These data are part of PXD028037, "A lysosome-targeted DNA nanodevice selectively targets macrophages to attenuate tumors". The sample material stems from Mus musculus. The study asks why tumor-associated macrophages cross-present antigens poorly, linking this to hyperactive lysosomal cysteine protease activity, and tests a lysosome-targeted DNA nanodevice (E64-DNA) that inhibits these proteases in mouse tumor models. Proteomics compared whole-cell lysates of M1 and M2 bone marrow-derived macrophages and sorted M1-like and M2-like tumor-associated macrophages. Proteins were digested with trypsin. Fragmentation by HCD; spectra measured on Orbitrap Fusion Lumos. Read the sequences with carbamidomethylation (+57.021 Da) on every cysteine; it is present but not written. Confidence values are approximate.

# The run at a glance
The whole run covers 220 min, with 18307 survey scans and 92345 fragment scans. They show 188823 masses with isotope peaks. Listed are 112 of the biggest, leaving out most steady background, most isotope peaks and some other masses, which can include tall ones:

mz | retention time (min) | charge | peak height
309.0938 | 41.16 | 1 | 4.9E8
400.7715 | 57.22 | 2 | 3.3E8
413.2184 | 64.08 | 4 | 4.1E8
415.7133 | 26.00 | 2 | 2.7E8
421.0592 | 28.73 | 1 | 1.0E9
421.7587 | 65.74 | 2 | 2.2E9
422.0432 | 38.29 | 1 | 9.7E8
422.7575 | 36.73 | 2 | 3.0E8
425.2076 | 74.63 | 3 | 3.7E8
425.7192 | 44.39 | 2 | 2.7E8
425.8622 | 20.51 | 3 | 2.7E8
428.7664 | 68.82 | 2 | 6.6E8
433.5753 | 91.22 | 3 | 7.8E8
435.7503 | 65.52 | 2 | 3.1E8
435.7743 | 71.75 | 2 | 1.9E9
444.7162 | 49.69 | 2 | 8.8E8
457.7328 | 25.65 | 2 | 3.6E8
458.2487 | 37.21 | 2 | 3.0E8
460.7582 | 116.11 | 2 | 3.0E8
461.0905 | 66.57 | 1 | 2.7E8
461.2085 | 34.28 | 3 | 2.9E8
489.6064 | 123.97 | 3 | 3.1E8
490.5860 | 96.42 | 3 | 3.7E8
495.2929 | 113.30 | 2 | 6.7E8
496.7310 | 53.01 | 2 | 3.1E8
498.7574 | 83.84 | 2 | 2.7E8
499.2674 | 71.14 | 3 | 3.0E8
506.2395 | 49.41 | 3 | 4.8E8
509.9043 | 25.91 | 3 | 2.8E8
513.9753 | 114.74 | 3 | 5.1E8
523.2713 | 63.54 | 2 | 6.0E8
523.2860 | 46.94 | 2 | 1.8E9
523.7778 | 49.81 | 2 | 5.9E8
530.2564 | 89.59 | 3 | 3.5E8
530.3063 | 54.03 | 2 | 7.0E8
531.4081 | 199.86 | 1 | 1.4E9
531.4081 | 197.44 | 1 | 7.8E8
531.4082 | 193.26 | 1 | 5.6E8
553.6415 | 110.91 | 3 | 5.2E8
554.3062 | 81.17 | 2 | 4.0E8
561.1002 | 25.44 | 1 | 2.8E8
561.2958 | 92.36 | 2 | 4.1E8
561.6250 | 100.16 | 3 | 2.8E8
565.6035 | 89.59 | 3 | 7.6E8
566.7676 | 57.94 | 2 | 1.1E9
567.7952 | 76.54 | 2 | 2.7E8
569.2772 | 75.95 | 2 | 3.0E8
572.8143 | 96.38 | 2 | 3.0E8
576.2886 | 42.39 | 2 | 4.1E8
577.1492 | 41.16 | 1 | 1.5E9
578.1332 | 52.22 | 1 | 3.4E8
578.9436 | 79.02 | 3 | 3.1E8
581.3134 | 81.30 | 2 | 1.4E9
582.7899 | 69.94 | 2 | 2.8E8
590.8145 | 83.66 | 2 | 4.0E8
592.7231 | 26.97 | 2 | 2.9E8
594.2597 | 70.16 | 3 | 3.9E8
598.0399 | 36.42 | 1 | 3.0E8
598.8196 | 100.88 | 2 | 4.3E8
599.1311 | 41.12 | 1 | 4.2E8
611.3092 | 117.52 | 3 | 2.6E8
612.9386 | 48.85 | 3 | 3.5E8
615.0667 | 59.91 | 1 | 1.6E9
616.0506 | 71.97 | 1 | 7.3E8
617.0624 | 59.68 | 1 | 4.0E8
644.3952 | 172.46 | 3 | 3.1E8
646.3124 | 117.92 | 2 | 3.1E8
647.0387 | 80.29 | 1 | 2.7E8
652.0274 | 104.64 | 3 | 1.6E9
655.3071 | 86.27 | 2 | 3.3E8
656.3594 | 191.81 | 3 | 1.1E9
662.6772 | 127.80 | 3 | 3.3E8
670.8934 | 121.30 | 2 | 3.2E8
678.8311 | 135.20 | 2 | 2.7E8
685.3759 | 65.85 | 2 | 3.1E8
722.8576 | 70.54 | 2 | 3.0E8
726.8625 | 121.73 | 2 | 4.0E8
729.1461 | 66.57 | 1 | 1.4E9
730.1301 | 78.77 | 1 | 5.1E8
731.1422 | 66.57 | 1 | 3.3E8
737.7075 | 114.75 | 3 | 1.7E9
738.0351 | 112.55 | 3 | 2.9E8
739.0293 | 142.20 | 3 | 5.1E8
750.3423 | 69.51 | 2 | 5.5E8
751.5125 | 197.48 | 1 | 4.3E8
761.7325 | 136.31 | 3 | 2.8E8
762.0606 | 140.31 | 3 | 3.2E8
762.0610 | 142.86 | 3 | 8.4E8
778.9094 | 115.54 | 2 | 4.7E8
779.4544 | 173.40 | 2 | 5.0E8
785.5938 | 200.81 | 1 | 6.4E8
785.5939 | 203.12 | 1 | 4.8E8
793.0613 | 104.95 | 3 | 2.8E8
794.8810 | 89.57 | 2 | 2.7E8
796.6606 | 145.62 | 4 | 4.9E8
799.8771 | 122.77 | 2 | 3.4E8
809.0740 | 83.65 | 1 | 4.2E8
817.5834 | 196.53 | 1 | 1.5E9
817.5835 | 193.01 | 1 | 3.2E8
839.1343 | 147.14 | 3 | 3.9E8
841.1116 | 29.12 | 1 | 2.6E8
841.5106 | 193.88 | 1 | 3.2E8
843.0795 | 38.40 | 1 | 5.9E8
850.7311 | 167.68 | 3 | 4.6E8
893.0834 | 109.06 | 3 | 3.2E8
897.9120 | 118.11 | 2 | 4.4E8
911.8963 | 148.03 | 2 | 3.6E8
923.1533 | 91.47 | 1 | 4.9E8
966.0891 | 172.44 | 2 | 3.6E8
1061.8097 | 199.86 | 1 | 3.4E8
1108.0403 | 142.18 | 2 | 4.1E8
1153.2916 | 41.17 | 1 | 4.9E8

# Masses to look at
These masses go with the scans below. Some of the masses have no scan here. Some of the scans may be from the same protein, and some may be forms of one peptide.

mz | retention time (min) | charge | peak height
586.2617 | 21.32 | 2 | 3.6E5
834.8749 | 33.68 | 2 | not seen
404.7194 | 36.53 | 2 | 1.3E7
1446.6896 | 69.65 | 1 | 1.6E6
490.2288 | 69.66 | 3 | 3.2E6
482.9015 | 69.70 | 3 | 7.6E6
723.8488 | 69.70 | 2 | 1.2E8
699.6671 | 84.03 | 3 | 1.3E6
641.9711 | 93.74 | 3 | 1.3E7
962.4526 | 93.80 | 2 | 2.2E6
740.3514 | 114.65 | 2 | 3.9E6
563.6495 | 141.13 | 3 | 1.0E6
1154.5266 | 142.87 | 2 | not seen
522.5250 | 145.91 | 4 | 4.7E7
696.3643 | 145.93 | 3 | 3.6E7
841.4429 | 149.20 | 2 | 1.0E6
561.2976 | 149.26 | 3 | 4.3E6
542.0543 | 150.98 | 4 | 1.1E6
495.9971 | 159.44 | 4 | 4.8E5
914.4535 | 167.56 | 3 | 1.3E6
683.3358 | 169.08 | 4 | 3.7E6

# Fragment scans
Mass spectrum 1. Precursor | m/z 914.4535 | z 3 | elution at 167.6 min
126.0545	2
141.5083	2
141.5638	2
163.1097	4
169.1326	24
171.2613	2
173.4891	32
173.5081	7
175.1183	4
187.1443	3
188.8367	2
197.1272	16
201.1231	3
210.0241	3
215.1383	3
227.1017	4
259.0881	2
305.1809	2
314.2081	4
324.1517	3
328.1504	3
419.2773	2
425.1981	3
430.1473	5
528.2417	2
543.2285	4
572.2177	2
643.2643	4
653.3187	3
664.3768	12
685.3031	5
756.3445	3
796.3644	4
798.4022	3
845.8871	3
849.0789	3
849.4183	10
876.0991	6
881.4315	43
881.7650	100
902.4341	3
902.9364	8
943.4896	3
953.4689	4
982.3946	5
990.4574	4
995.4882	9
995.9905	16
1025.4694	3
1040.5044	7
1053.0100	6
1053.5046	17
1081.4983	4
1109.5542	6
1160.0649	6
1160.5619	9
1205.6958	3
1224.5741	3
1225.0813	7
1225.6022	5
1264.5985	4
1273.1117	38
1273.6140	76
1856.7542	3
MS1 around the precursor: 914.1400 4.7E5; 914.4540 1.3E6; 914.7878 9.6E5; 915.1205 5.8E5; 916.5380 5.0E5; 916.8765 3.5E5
Matches: unknown

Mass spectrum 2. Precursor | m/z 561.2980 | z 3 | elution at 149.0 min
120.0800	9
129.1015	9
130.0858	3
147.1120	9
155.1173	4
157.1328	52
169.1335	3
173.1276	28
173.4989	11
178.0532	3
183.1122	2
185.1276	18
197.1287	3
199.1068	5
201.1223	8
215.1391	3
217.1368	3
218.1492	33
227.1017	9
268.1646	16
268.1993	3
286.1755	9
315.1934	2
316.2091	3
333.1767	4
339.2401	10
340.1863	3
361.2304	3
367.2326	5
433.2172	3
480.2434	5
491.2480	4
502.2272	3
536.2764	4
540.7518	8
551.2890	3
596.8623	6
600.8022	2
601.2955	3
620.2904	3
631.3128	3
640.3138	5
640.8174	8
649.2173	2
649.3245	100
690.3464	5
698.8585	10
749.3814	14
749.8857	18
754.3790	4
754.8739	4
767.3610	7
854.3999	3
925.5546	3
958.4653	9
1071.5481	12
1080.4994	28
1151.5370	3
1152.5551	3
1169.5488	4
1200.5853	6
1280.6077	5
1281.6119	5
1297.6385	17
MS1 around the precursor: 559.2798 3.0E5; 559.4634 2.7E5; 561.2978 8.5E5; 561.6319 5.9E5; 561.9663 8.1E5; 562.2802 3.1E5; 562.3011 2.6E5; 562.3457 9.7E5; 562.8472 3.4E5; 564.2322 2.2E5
Matches: {"ALTVPELTQQVFDAK with a sodium ion in place of a proton (+21.982 Da); the site is not settled": 0.90}
Assigned peaks: y11^2 (649.3245); a2 (157.1328); y2 (218.1492); y13^2 M+1 (749.8857); b2 (185.1276); y11 (1297.6385); b3-H2O (268.1646); y13^2 (749.3814); y9 (1071.5481); y12^2 (698.8585); y1 (147.1120); y1-H2O (129.1015); internal-PE (227.1017); y8 (958.4653); b3 (286.1755); immonium F (120.0800); y2-NH3 (201.1223); y11-NH3^2 (640.8174); y10 (1200.5853); b4-H2O (367.2326); y11-H2O^2 (640.3138); internal-PE-CO (199.1068); y11-NH3 M+1 (1281.6119); y11-NH3 (1280.6077); y12-NH3^2 (690.3464); y9^2 (536.2764); internal-LT (215.1391); internal-VP-CO (169.1335); y4 (502.2272); y5 (601.2955); y1-NH3 (130.0858); internal-VP (197.1287); internal-PEL (340.1863); y10^2 (600.8022)

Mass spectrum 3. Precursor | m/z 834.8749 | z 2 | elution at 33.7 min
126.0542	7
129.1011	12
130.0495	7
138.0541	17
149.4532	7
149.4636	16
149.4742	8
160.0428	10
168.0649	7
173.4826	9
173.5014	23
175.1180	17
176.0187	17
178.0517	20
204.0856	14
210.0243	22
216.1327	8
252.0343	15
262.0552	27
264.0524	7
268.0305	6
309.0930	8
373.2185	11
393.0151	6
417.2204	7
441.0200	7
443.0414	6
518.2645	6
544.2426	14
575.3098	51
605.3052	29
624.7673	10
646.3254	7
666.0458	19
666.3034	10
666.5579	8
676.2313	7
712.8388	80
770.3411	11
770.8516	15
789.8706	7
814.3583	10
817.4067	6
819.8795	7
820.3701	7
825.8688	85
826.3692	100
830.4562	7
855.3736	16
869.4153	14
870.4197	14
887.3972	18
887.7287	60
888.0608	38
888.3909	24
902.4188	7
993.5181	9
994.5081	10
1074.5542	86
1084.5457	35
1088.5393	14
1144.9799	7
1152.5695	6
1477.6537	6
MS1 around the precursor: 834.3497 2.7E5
Matches: {"EDCDRYALQSQQR": 0.99}
Assigned peaks: precursor-NH3^2 (826.3692); precursor-H2O^2 (825.8688); y11^2 (712.8388); y9^2 (575.3098); y1 (175.1180); y12^2 (770.3411); y8 (993.5181); y7 (830.4562); y5 (646.3254); b5 (676.2313); y4 (518.2645)

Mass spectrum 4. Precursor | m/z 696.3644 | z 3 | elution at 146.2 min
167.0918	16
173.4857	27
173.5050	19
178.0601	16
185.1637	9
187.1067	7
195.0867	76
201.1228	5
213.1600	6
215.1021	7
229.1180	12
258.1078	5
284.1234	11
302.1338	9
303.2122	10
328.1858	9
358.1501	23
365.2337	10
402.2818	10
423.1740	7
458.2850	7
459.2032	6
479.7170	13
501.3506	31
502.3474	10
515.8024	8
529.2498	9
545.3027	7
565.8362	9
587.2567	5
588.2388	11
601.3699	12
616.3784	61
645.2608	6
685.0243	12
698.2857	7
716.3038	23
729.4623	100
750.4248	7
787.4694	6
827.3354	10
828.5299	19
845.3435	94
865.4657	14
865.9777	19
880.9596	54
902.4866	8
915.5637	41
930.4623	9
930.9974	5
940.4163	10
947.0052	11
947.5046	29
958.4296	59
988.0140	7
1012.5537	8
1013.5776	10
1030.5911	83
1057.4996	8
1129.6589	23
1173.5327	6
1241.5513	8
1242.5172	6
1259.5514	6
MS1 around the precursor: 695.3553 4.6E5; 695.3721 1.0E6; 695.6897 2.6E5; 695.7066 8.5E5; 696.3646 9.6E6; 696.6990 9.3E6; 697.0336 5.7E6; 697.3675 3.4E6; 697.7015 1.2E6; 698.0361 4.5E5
Matches: {"GHYTEGAELVDSVLDVVRK": 0.99}
Assigned peaks: y6 (729.4623); b8 (845.3435); y9 (1030.5911); b2 (195.0867); y5 (616.3784); b9 (958.4296); y8 (915.5637); y4 (501.3506); y10 (1129.6589); b3 (358.1501); b7 (716.3038); y7 (828.5299); a2 (167.0918); y16^2 (865.4657); b9^2 (479.7170); internal-LD (229.1180); b5 (588.2388); y17^2 (947.0052); internal-VDS-H2O (284.1234); b9-H2O (940.4163); y3 (402.2818); y6^2 (365.2337); y2 (303.2122); b8-H2O (827.3354); b10^2 (529.2498); internal-VDS (302.1338); internal-LVD (328.1858); internal-LV-CO (185.1637); b12-H2O (1241.5513); y9^2 (515.8024); b10 (1057.4996); b8^2 (423.1740); internal-VD (215.1021); y8^2 (458.2850); y14^2 (750.4248); internal-SV (187.1067); b7-H2O (698.2857); b6 (645.2608); internal-LV (213.1600); b4 (459.2032); b12 (1259.5514); internal-LD-CO (201.1228); internal-EGA (258.1078)

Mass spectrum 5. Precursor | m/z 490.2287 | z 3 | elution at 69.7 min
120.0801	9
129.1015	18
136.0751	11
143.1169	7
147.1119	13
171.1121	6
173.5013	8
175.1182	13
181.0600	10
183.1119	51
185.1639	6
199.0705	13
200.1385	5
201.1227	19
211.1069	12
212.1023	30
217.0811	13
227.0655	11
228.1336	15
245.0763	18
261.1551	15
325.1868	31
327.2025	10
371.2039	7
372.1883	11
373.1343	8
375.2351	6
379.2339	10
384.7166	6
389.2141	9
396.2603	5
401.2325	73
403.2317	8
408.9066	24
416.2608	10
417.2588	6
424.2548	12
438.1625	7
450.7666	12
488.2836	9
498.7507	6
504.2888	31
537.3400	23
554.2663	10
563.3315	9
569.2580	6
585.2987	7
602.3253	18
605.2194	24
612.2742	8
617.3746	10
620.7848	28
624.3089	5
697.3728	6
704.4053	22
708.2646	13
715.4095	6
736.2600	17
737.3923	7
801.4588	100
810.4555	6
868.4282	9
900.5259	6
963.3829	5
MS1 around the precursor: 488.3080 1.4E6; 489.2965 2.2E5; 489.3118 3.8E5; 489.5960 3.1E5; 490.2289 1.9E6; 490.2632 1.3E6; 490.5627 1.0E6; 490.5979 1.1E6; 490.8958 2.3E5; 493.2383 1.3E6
Matches: none found

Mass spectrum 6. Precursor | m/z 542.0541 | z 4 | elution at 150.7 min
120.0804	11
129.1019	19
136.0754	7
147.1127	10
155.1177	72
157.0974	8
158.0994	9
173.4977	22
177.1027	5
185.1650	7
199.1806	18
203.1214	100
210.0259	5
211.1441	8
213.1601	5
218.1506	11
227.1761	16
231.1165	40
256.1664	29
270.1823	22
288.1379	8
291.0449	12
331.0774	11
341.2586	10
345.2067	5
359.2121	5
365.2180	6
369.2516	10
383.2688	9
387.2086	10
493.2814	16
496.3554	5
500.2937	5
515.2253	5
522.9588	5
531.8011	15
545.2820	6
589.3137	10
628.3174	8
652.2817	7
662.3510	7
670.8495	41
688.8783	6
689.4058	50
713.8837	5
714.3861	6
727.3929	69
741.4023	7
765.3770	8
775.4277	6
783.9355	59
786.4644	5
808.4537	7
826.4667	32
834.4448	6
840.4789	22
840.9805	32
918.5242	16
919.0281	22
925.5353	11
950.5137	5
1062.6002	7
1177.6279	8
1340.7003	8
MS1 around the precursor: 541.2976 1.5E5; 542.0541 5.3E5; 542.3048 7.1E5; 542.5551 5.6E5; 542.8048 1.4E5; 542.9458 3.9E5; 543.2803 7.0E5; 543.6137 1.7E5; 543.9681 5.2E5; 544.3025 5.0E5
Matches: {"VMVGVIILYDHVHPVGAFAK": 0.99}
Assigned peaks: a2 (203.1214); y13^2 (727.3929); y14^2 (783.9355); y7 (689.4058); y12^2 (670.8495); b2 (231.1165); y15^2 M+1 (840.9805); y8 (826.4667); internal-VGV (256.1664); internal-GVI (270.1823); y15^2 (840.4789); y17^2 M+1 (919.0281); y5 (493.2814); internal-II (227.1761); y17^2 (918.5242); y10^2 (531.8011); immonium F (120.0804); y2 (218.1506); y9 (925.5353); internal-VGVI (369.2516); y11^2 (589.3137); y1 (147.1127); b4 (387.2086); internal-GVII (383.2688); y11 (1177.6279); y12 (1340.7003); internal-VG (157.0974); immonium Y (136.0754); y10 (1062.6002); internal-VI-CO (185.1650); y14-NH3^2 (775.4277); y3 (365.2180); y7^2 (345.2067); internal-VI (213.1601); y14^3 (522.9588)

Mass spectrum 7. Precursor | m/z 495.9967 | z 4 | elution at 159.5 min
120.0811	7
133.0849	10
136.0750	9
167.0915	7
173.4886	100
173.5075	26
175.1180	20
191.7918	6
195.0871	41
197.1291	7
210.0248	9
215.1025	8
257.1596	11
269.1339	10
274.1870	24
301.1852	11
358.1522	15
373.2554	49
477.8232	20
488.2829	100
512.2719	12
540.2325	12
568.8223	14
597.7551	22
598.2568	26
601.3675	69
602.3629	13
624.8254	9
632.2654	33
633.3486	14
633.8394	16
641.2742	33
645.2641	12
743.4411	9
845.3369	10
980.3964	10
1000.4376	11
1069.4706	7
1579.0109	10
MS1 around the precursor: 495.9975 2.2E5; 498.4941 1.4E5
Compared with scan 4, this peptide measures about 106.11 Da lighter. Shared peaks include that scan's b2, b3, b6 and b8.
Matches: {"GHYTEGAELVDSVLDVVR + a sodium ion in place of a proton (+21.982 Da) (site open)": 0.90}
Assigned peaks: y4 (488.2829); y5 (601.3675); y3 (373.2554); b2 (195.0871); b12-H2O^2 (632.2654); b12^2 (641.2742); b11^2 M+1 (598.2568); y2 (274.1870); b11^2 (597.7551); y1 (175.1180); b3 (358.1522); y11^2 (633.3486); y10^2 (568.8223); b6 (645.2641); y9^2 (512.2719); y5^2 (301.1852); y2-NH3 (257.1596); b8 (845.3369); immonium Y (136.0750); y11-NH3^2 (624.8254); internal-DV (215.1025); a2 (167.0915)

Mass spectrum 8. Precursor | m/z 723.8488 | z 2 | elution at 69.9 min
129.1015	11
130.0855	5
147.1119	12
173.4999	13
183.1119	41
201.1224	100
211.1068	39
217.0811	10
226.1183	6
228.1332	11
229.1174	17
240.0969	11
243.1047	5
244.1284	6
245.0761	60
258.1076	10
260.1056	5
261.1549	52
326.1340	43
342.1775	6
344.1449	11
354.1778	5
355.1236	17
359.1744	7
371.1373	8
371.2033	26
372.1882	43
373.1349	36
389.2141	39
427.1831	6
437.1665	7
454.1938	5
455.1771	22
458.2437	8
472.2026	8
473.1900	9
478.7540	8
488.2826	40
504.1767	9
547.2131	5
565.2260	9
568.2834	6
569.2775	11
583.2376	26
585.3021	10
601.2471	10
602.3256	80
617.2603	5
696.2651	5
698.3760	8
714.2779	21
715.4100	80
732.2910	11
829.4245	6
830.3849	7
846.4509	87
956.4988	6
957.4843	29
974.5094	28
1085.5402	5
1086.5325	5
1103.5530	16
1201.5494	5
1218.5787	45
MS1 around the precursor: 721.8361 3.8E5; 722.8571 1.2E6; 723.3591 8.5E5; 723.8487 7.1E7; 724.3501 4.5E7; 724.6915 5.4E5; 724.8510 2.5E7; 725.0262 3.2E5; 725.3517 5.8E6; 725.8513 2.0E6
Matches: {"EVDEQMLNVQNK": 0.99}
Assigned peaks: a2 (201.1224); y7 (846.4509); y6 (715.4100); y5 (602.3256); internal-DE (245.0761); y2 (261.1549); y10 (1218.5787); b3-H2O (326.1340); y3-NH3 (372.1882); y4 (488.2826); y3 (389.2141); b2-H2O (211.1068); internal-DEQ (373.1349); y8-NH3 (957.4843); y8 (974.5094); y3-H2O (371.2033); b5-H2O (583.2376); b4-H2O (455.1771); b6-H2O (714.2779); internal-DEQ-H2O (355.1236); b2 (229.1174); y9 (1103.5530); y1 (147.1119); internal-EQ-H2O (240.0969); y1-H2O (129.1015); b6 (732.2910); internal-LN (228.1332); b3 (344.1449); y5-NH3 (585.3021); internal-DE-CO (217.0811); b5 (601.2471); internal-EQ (258.1076); internal-DEQM (504.1767); b4 (473.1900); internal-VDEQ (472.2026); internal-MLNV (458.2437); internal-MLN (359.1744); y7-NH3 (829.4245); y2-NH3 (244.1284); internal-NVQ (342.1775); y10-NH3 (1201.5494); internal-QM (260.1056); y9-NH3 (1086.5325); y9-H2O (1085.5402); y1-NH3 (130.0855)

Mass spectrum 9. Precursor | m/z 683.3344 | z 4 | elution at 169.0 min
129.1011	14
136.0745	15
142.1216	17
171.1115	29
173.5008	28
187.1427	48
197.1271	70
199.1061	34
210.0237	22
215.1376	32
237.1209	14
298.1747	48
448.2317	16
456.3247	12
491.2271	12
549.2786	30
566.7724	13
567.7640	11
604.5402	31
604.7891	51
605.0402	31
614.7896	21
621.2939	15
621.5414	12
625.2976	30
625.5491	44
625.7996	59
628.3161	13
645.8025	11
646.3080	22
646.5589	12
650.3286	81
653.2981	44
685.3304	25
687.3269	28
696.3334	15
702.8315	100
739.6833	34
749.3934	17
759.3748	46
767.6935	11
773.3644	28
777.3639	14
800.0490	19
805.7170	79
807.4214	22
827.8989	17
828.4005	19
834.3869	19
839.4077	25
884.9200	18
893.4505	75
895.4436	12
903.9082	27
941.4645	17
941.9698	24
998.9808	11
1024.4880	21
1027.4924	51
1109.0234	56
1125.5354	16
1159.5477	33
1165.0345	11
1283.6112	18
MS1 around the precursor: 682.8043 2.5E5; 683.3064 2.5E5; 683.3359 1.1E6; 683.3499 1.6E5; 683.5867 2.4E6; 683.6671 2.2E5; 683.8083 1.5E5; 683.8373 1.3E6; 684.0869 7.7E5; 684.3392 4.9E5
Matches: unknown

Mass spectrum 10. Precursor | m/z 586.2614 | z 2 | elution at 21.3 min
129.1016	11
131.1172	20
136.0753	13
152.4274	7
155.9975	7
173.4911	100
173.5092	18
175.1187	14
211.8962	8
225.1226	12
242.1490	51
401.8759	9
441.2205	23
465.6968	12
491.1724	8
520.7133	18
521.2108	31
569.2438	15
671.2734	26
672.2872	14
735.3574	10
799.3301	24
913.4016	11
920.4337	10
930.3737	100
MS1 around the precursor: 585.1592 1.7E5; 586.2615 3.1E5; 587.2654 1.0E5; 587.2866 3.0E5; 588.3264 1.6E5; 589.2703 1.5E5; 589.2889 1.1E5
Matches: {"LQMQDDHER": 0.99}
Assigned peaks: y7 (930.3737); b2 (242.1490); y8-NH3^2 (521.2108); y5 (671.2734); y6 (799.3301); y3 (441.2205); y8-H2O^2 (520.7133); y1 (175.1187); b2-NH3 (225.1226)

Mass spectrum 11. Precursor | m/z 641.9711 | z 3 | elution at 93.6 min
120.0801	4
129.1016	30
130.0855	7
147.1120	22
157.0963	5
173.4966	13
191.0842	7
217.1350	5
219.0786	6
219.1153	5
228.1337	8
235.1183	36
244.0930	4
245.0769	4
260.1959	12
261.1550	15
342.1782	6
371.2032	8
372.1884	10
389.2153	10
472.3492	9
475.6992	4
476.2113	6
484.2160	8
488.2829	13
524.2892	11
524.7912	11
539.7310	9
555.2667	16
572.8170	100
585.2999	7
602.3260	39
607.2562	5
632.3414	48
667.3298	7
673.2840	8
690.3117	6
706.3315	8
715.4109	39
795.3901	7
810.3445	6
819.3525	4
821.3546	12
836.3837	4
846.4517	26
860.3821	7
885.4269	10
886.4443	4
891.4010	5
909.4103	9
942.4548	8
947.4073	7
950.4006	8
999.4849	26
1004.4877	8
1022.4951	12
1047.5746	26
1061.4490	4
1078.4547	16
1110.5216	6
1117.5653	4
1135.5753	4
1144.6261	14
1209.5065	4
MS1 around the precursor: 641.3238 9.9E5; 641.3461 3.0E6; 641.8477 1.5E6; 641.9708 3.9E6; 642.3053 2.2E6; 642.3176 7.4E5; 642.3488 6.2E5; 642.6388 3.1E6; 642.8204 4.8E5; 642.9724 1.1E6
Compared with scan 8, the neutral mass is about 477.21 Da heavier. Recurring here: that scan's y1, y2, y3, y4, y5, y6 and y7. Shifted by that mass: scan 8's b2 to 706.3315 (b6 here), b3 to 821.3546 (b7 here), b4 to 950.4006 (b8 here), b5 to 1078.4547 (b9 here), b6 to 1209.5065 (b10 here).
Matches: {"MSMKEVDEQMLNVQNK": 0.99}
Assigned peaks: y5 (602.3260); y6 (715.4109); y1-H2O (129.1016); y7 (846.4517); y1 (147.1120); b9 (1078.4547); y2 (261.1550); y4 (488.2829); b7 (821.3546); y3 (389.2153); y3-NH3 (372.1884); b9^2 (539.7310); y3-H2O (371.2032); b6 (706.3315); b8 (950.4006); a2 (191.0842); y5-NH3 (585.2999); y1-NH3 (130.0855); b2 (219.0786); b5 (607.2562); b10 (1209.5065); b8^2 (475.6992)
Probable co-eluting peptide: GVQGFQDYIEK [z=2] - b2 (157.0963); b4 (342.1782); y5 (667.3298); y6 (795.3901); y7 (942.4548); y8 (999.4849)

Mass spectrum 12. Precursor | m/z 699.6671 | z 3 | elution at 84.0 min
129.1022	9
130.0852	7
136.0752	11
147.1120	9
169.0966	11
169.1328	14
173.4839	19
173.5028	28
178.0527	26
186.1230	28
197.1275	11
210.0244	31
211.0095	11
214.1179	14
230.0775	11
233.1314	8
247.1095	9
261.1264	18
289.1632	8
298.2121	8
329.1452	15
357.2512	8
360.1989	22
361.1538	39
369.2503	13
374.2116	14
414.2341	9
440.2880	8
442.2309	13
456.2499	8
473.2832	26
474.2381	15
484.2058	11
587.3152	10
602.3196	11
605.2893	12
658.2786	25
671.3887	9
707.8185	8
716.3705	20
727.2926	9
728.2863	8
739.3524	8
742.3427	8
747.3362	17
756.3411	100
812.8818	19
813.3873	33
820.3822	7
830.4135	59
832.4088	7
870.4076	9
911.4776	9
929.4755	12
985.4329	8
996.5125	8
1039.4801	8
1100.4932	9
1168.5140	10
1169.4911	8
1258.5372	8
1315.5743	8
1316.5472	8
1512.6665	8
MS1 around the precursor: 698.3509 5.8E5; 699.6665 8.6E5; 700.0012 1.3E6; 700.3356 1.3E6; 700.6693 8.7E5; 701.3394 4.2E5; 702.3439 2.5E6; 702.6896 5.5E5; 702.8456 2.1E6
Matches: {"IN(deam)NVPAEGENEVNNELANR": 0.65, "INN(deam)VPAEGENEVNNELANR": 0.35}
The doubt is over which residue is modified.
Assigned peaks, assuming the first: y7 (830.4135); y7-NH3 (813.3873); y4 (473.2832); y3 (360.1989); y6 (716.3705); internal-N(deam)NV (329.1452); b4 (442.2309); y8 (929.4755); y5 (602.3196); internal-PAEGE (484.2058); b11 (1168.5140); y8-H2O (911.4776); a4 (414.2341); y4-NH3 (456.2499); b10 (1039.4801); b7 (739.3524); y2 (289.1632)

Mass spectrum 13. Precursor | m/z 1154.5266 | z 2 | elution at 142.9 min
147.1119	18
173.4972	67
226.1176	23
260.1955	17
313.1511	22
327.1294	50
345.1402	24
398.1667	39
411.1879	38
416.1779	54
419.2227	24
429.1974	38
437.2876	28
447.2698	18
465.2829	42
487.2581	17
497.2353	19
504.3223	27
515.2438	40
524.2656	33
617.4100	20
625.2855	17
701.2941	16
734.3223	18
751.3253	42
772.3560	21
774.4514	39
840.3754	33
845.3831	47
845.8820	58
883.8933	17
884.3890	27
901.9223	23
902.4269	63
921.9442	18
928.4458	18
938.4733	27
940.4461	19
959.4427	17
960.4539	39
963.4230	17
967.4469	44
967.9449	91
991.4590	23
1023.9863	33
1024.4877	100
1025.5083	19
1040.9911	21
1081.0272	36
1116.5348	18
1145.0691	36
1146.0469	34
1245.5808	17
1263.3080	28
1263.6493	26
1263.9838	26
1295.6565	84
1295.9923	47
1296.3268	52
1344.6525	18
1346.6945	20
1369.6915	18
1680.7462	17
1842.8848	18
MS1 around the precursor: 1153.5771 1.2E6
Matches: {"(ac)-AVDTLSPDWDFDRVDDGSQK": 0.80, "something unlisted": 0.20}
Assigned peaks: b4 (429.1974); b4-H2O (411.1879); b5-H2O (524.2656); y14^2 (840.3754); y15^2 M+1 (884.3890); y4 (419.2227); y12^2 (734.3223); y1 (147.1119); y15^2 (883.8933)
Probable co-eluting peptide: WGEAGAEYVVESTGVFTTM(ox)EK [z=2] - y5 (625.2855); y6 (772.3560); y8 (928.4458); b9 (963.4230)

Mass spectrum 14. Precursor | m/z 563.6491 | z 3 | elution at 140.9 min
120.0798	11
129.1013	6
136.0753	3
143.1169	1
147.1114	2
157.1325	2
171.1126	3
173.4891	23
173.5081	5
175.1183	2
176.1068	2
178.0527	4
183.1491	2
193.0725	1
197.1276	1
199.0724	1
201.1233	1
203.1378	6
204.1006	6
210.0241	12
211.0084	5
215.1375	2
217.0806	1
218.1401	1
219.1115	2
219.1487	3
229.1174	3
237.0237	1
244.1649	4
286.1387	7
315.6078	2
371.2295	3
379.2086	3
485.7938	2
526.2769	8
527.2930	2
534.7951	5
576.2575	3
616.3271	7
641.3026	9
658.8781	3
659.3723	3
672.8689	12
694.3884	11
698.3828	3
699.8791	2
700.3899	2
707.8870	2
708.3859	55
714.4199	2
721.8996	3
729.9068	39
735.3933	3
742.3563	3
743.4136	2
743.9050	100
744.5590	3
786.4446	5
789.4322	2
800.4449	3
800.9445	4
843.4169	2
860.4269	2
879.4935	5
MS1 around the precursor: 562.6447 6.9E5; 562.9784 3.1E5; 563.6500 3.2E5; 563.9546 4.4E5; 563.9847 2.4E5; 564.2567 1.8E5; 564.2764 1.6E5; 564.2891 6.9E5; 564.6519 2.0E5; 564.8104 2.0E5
Matches: {"RLTPTEVRDYLAAIA": 0.99}
Assigned peaks: b13^2 (743.9050); b12^2 (708.3859); b11^2 (672.8689); b9-NH3^2 (526.2769); b10^2 (616.3271); y2 (203.1378); b9^2 (534.7951); b14^2 M+1 (800.9445); b6 (698.3828); b14^2 (800.4449); b13-NH3^2 (735.3933); immonium Y (136.0753); internal-EV (229.1174); b12-NH3^2 (699.8791); internal-LT (215.1375); internal-EV-CO (201.1233); internal-LT-H2O (197.1276)

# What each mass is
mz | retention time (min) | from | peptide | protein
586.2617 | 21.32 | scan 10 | LQMQDDHER | Rassf2
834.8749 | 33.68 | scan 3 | EDCDRYALQSQQR | Acaa2
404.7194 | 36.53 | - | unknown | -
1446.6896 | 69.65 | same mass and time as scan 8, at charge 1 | EVDEQMLNVQNK | Tubb5 (or a close relative)
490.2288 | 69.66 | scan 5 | unknown | -
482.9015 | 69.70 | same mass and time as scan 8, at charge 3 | EVDEQMLNVQNK | Tubb5 (or a close relative)
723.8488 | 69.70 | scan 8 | EVDEQMLNVQNK | Tubb5 (or a close relative)
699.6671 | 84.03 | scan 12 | IN(deam)NVPAEGENEVNNELANR (site uncertain) | Cyrib
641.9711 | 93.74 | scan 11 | MSMKEVDEQMLNVQNK | Tubb5 (or a close relative)
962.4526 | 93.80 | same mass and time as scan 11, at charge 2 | MSMKEVDEQMLNVQNK | Tubb5 (or a close relative)
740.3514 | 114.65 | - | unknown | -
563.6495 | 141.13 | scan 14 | RLTPTEVRDYLAAIA | Psma2
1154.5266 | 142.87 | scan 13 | (ac)-AVDTLSPDWDFDRVDDGSQK (uncertain) | Washc4, if the peptide is right
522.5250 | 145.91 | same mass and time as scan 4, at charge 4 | GHYTEGAELVDSVLDVVRK | Tubb5 (or a close relative)
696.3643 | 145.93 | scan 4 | GHYTEGAELVDSVLDVVRK | Tubb5 (or a close relative)
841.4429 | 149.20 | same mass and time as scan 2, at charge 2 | ALTVPELTQQVFDAK + a sodium ion in place of a proton (+21.982 Da) (site open) | Tubb5
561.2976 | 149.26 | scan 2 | ALTVPELTQQVFDAK + a sodium ion in place of a proton (+21.982 Da) (site open) | Tubb5
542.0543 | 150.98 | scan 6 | VMVGVIILYDHVHPVGAFAK | Cyrib
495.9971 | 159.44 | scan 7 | GHYTEGAELVDSVLDVVR plus a sodium ion in place of a proton (+21.982 Da), site not determined | Tubb5 (or a close relative)
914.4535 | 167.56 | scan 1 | unknown | -
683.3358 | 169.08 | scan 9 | unknown | -

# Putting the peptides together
- Scans 2, 4, 7, 8 and 11: 5 peptides of Tubulin beta-5 chain (Tubb5, P99024). These scans cover residues 104-122, 283-297 and 321-336 of its 444 residues. 4 of the peptides could also come from a close relative.
- Scans 6 and 12: 2 peptides of CYFIP-related Rac1 interactor B (Cyrib, Q921M7). These scans cover residues 168-186 and 256-275 of its 324 residues.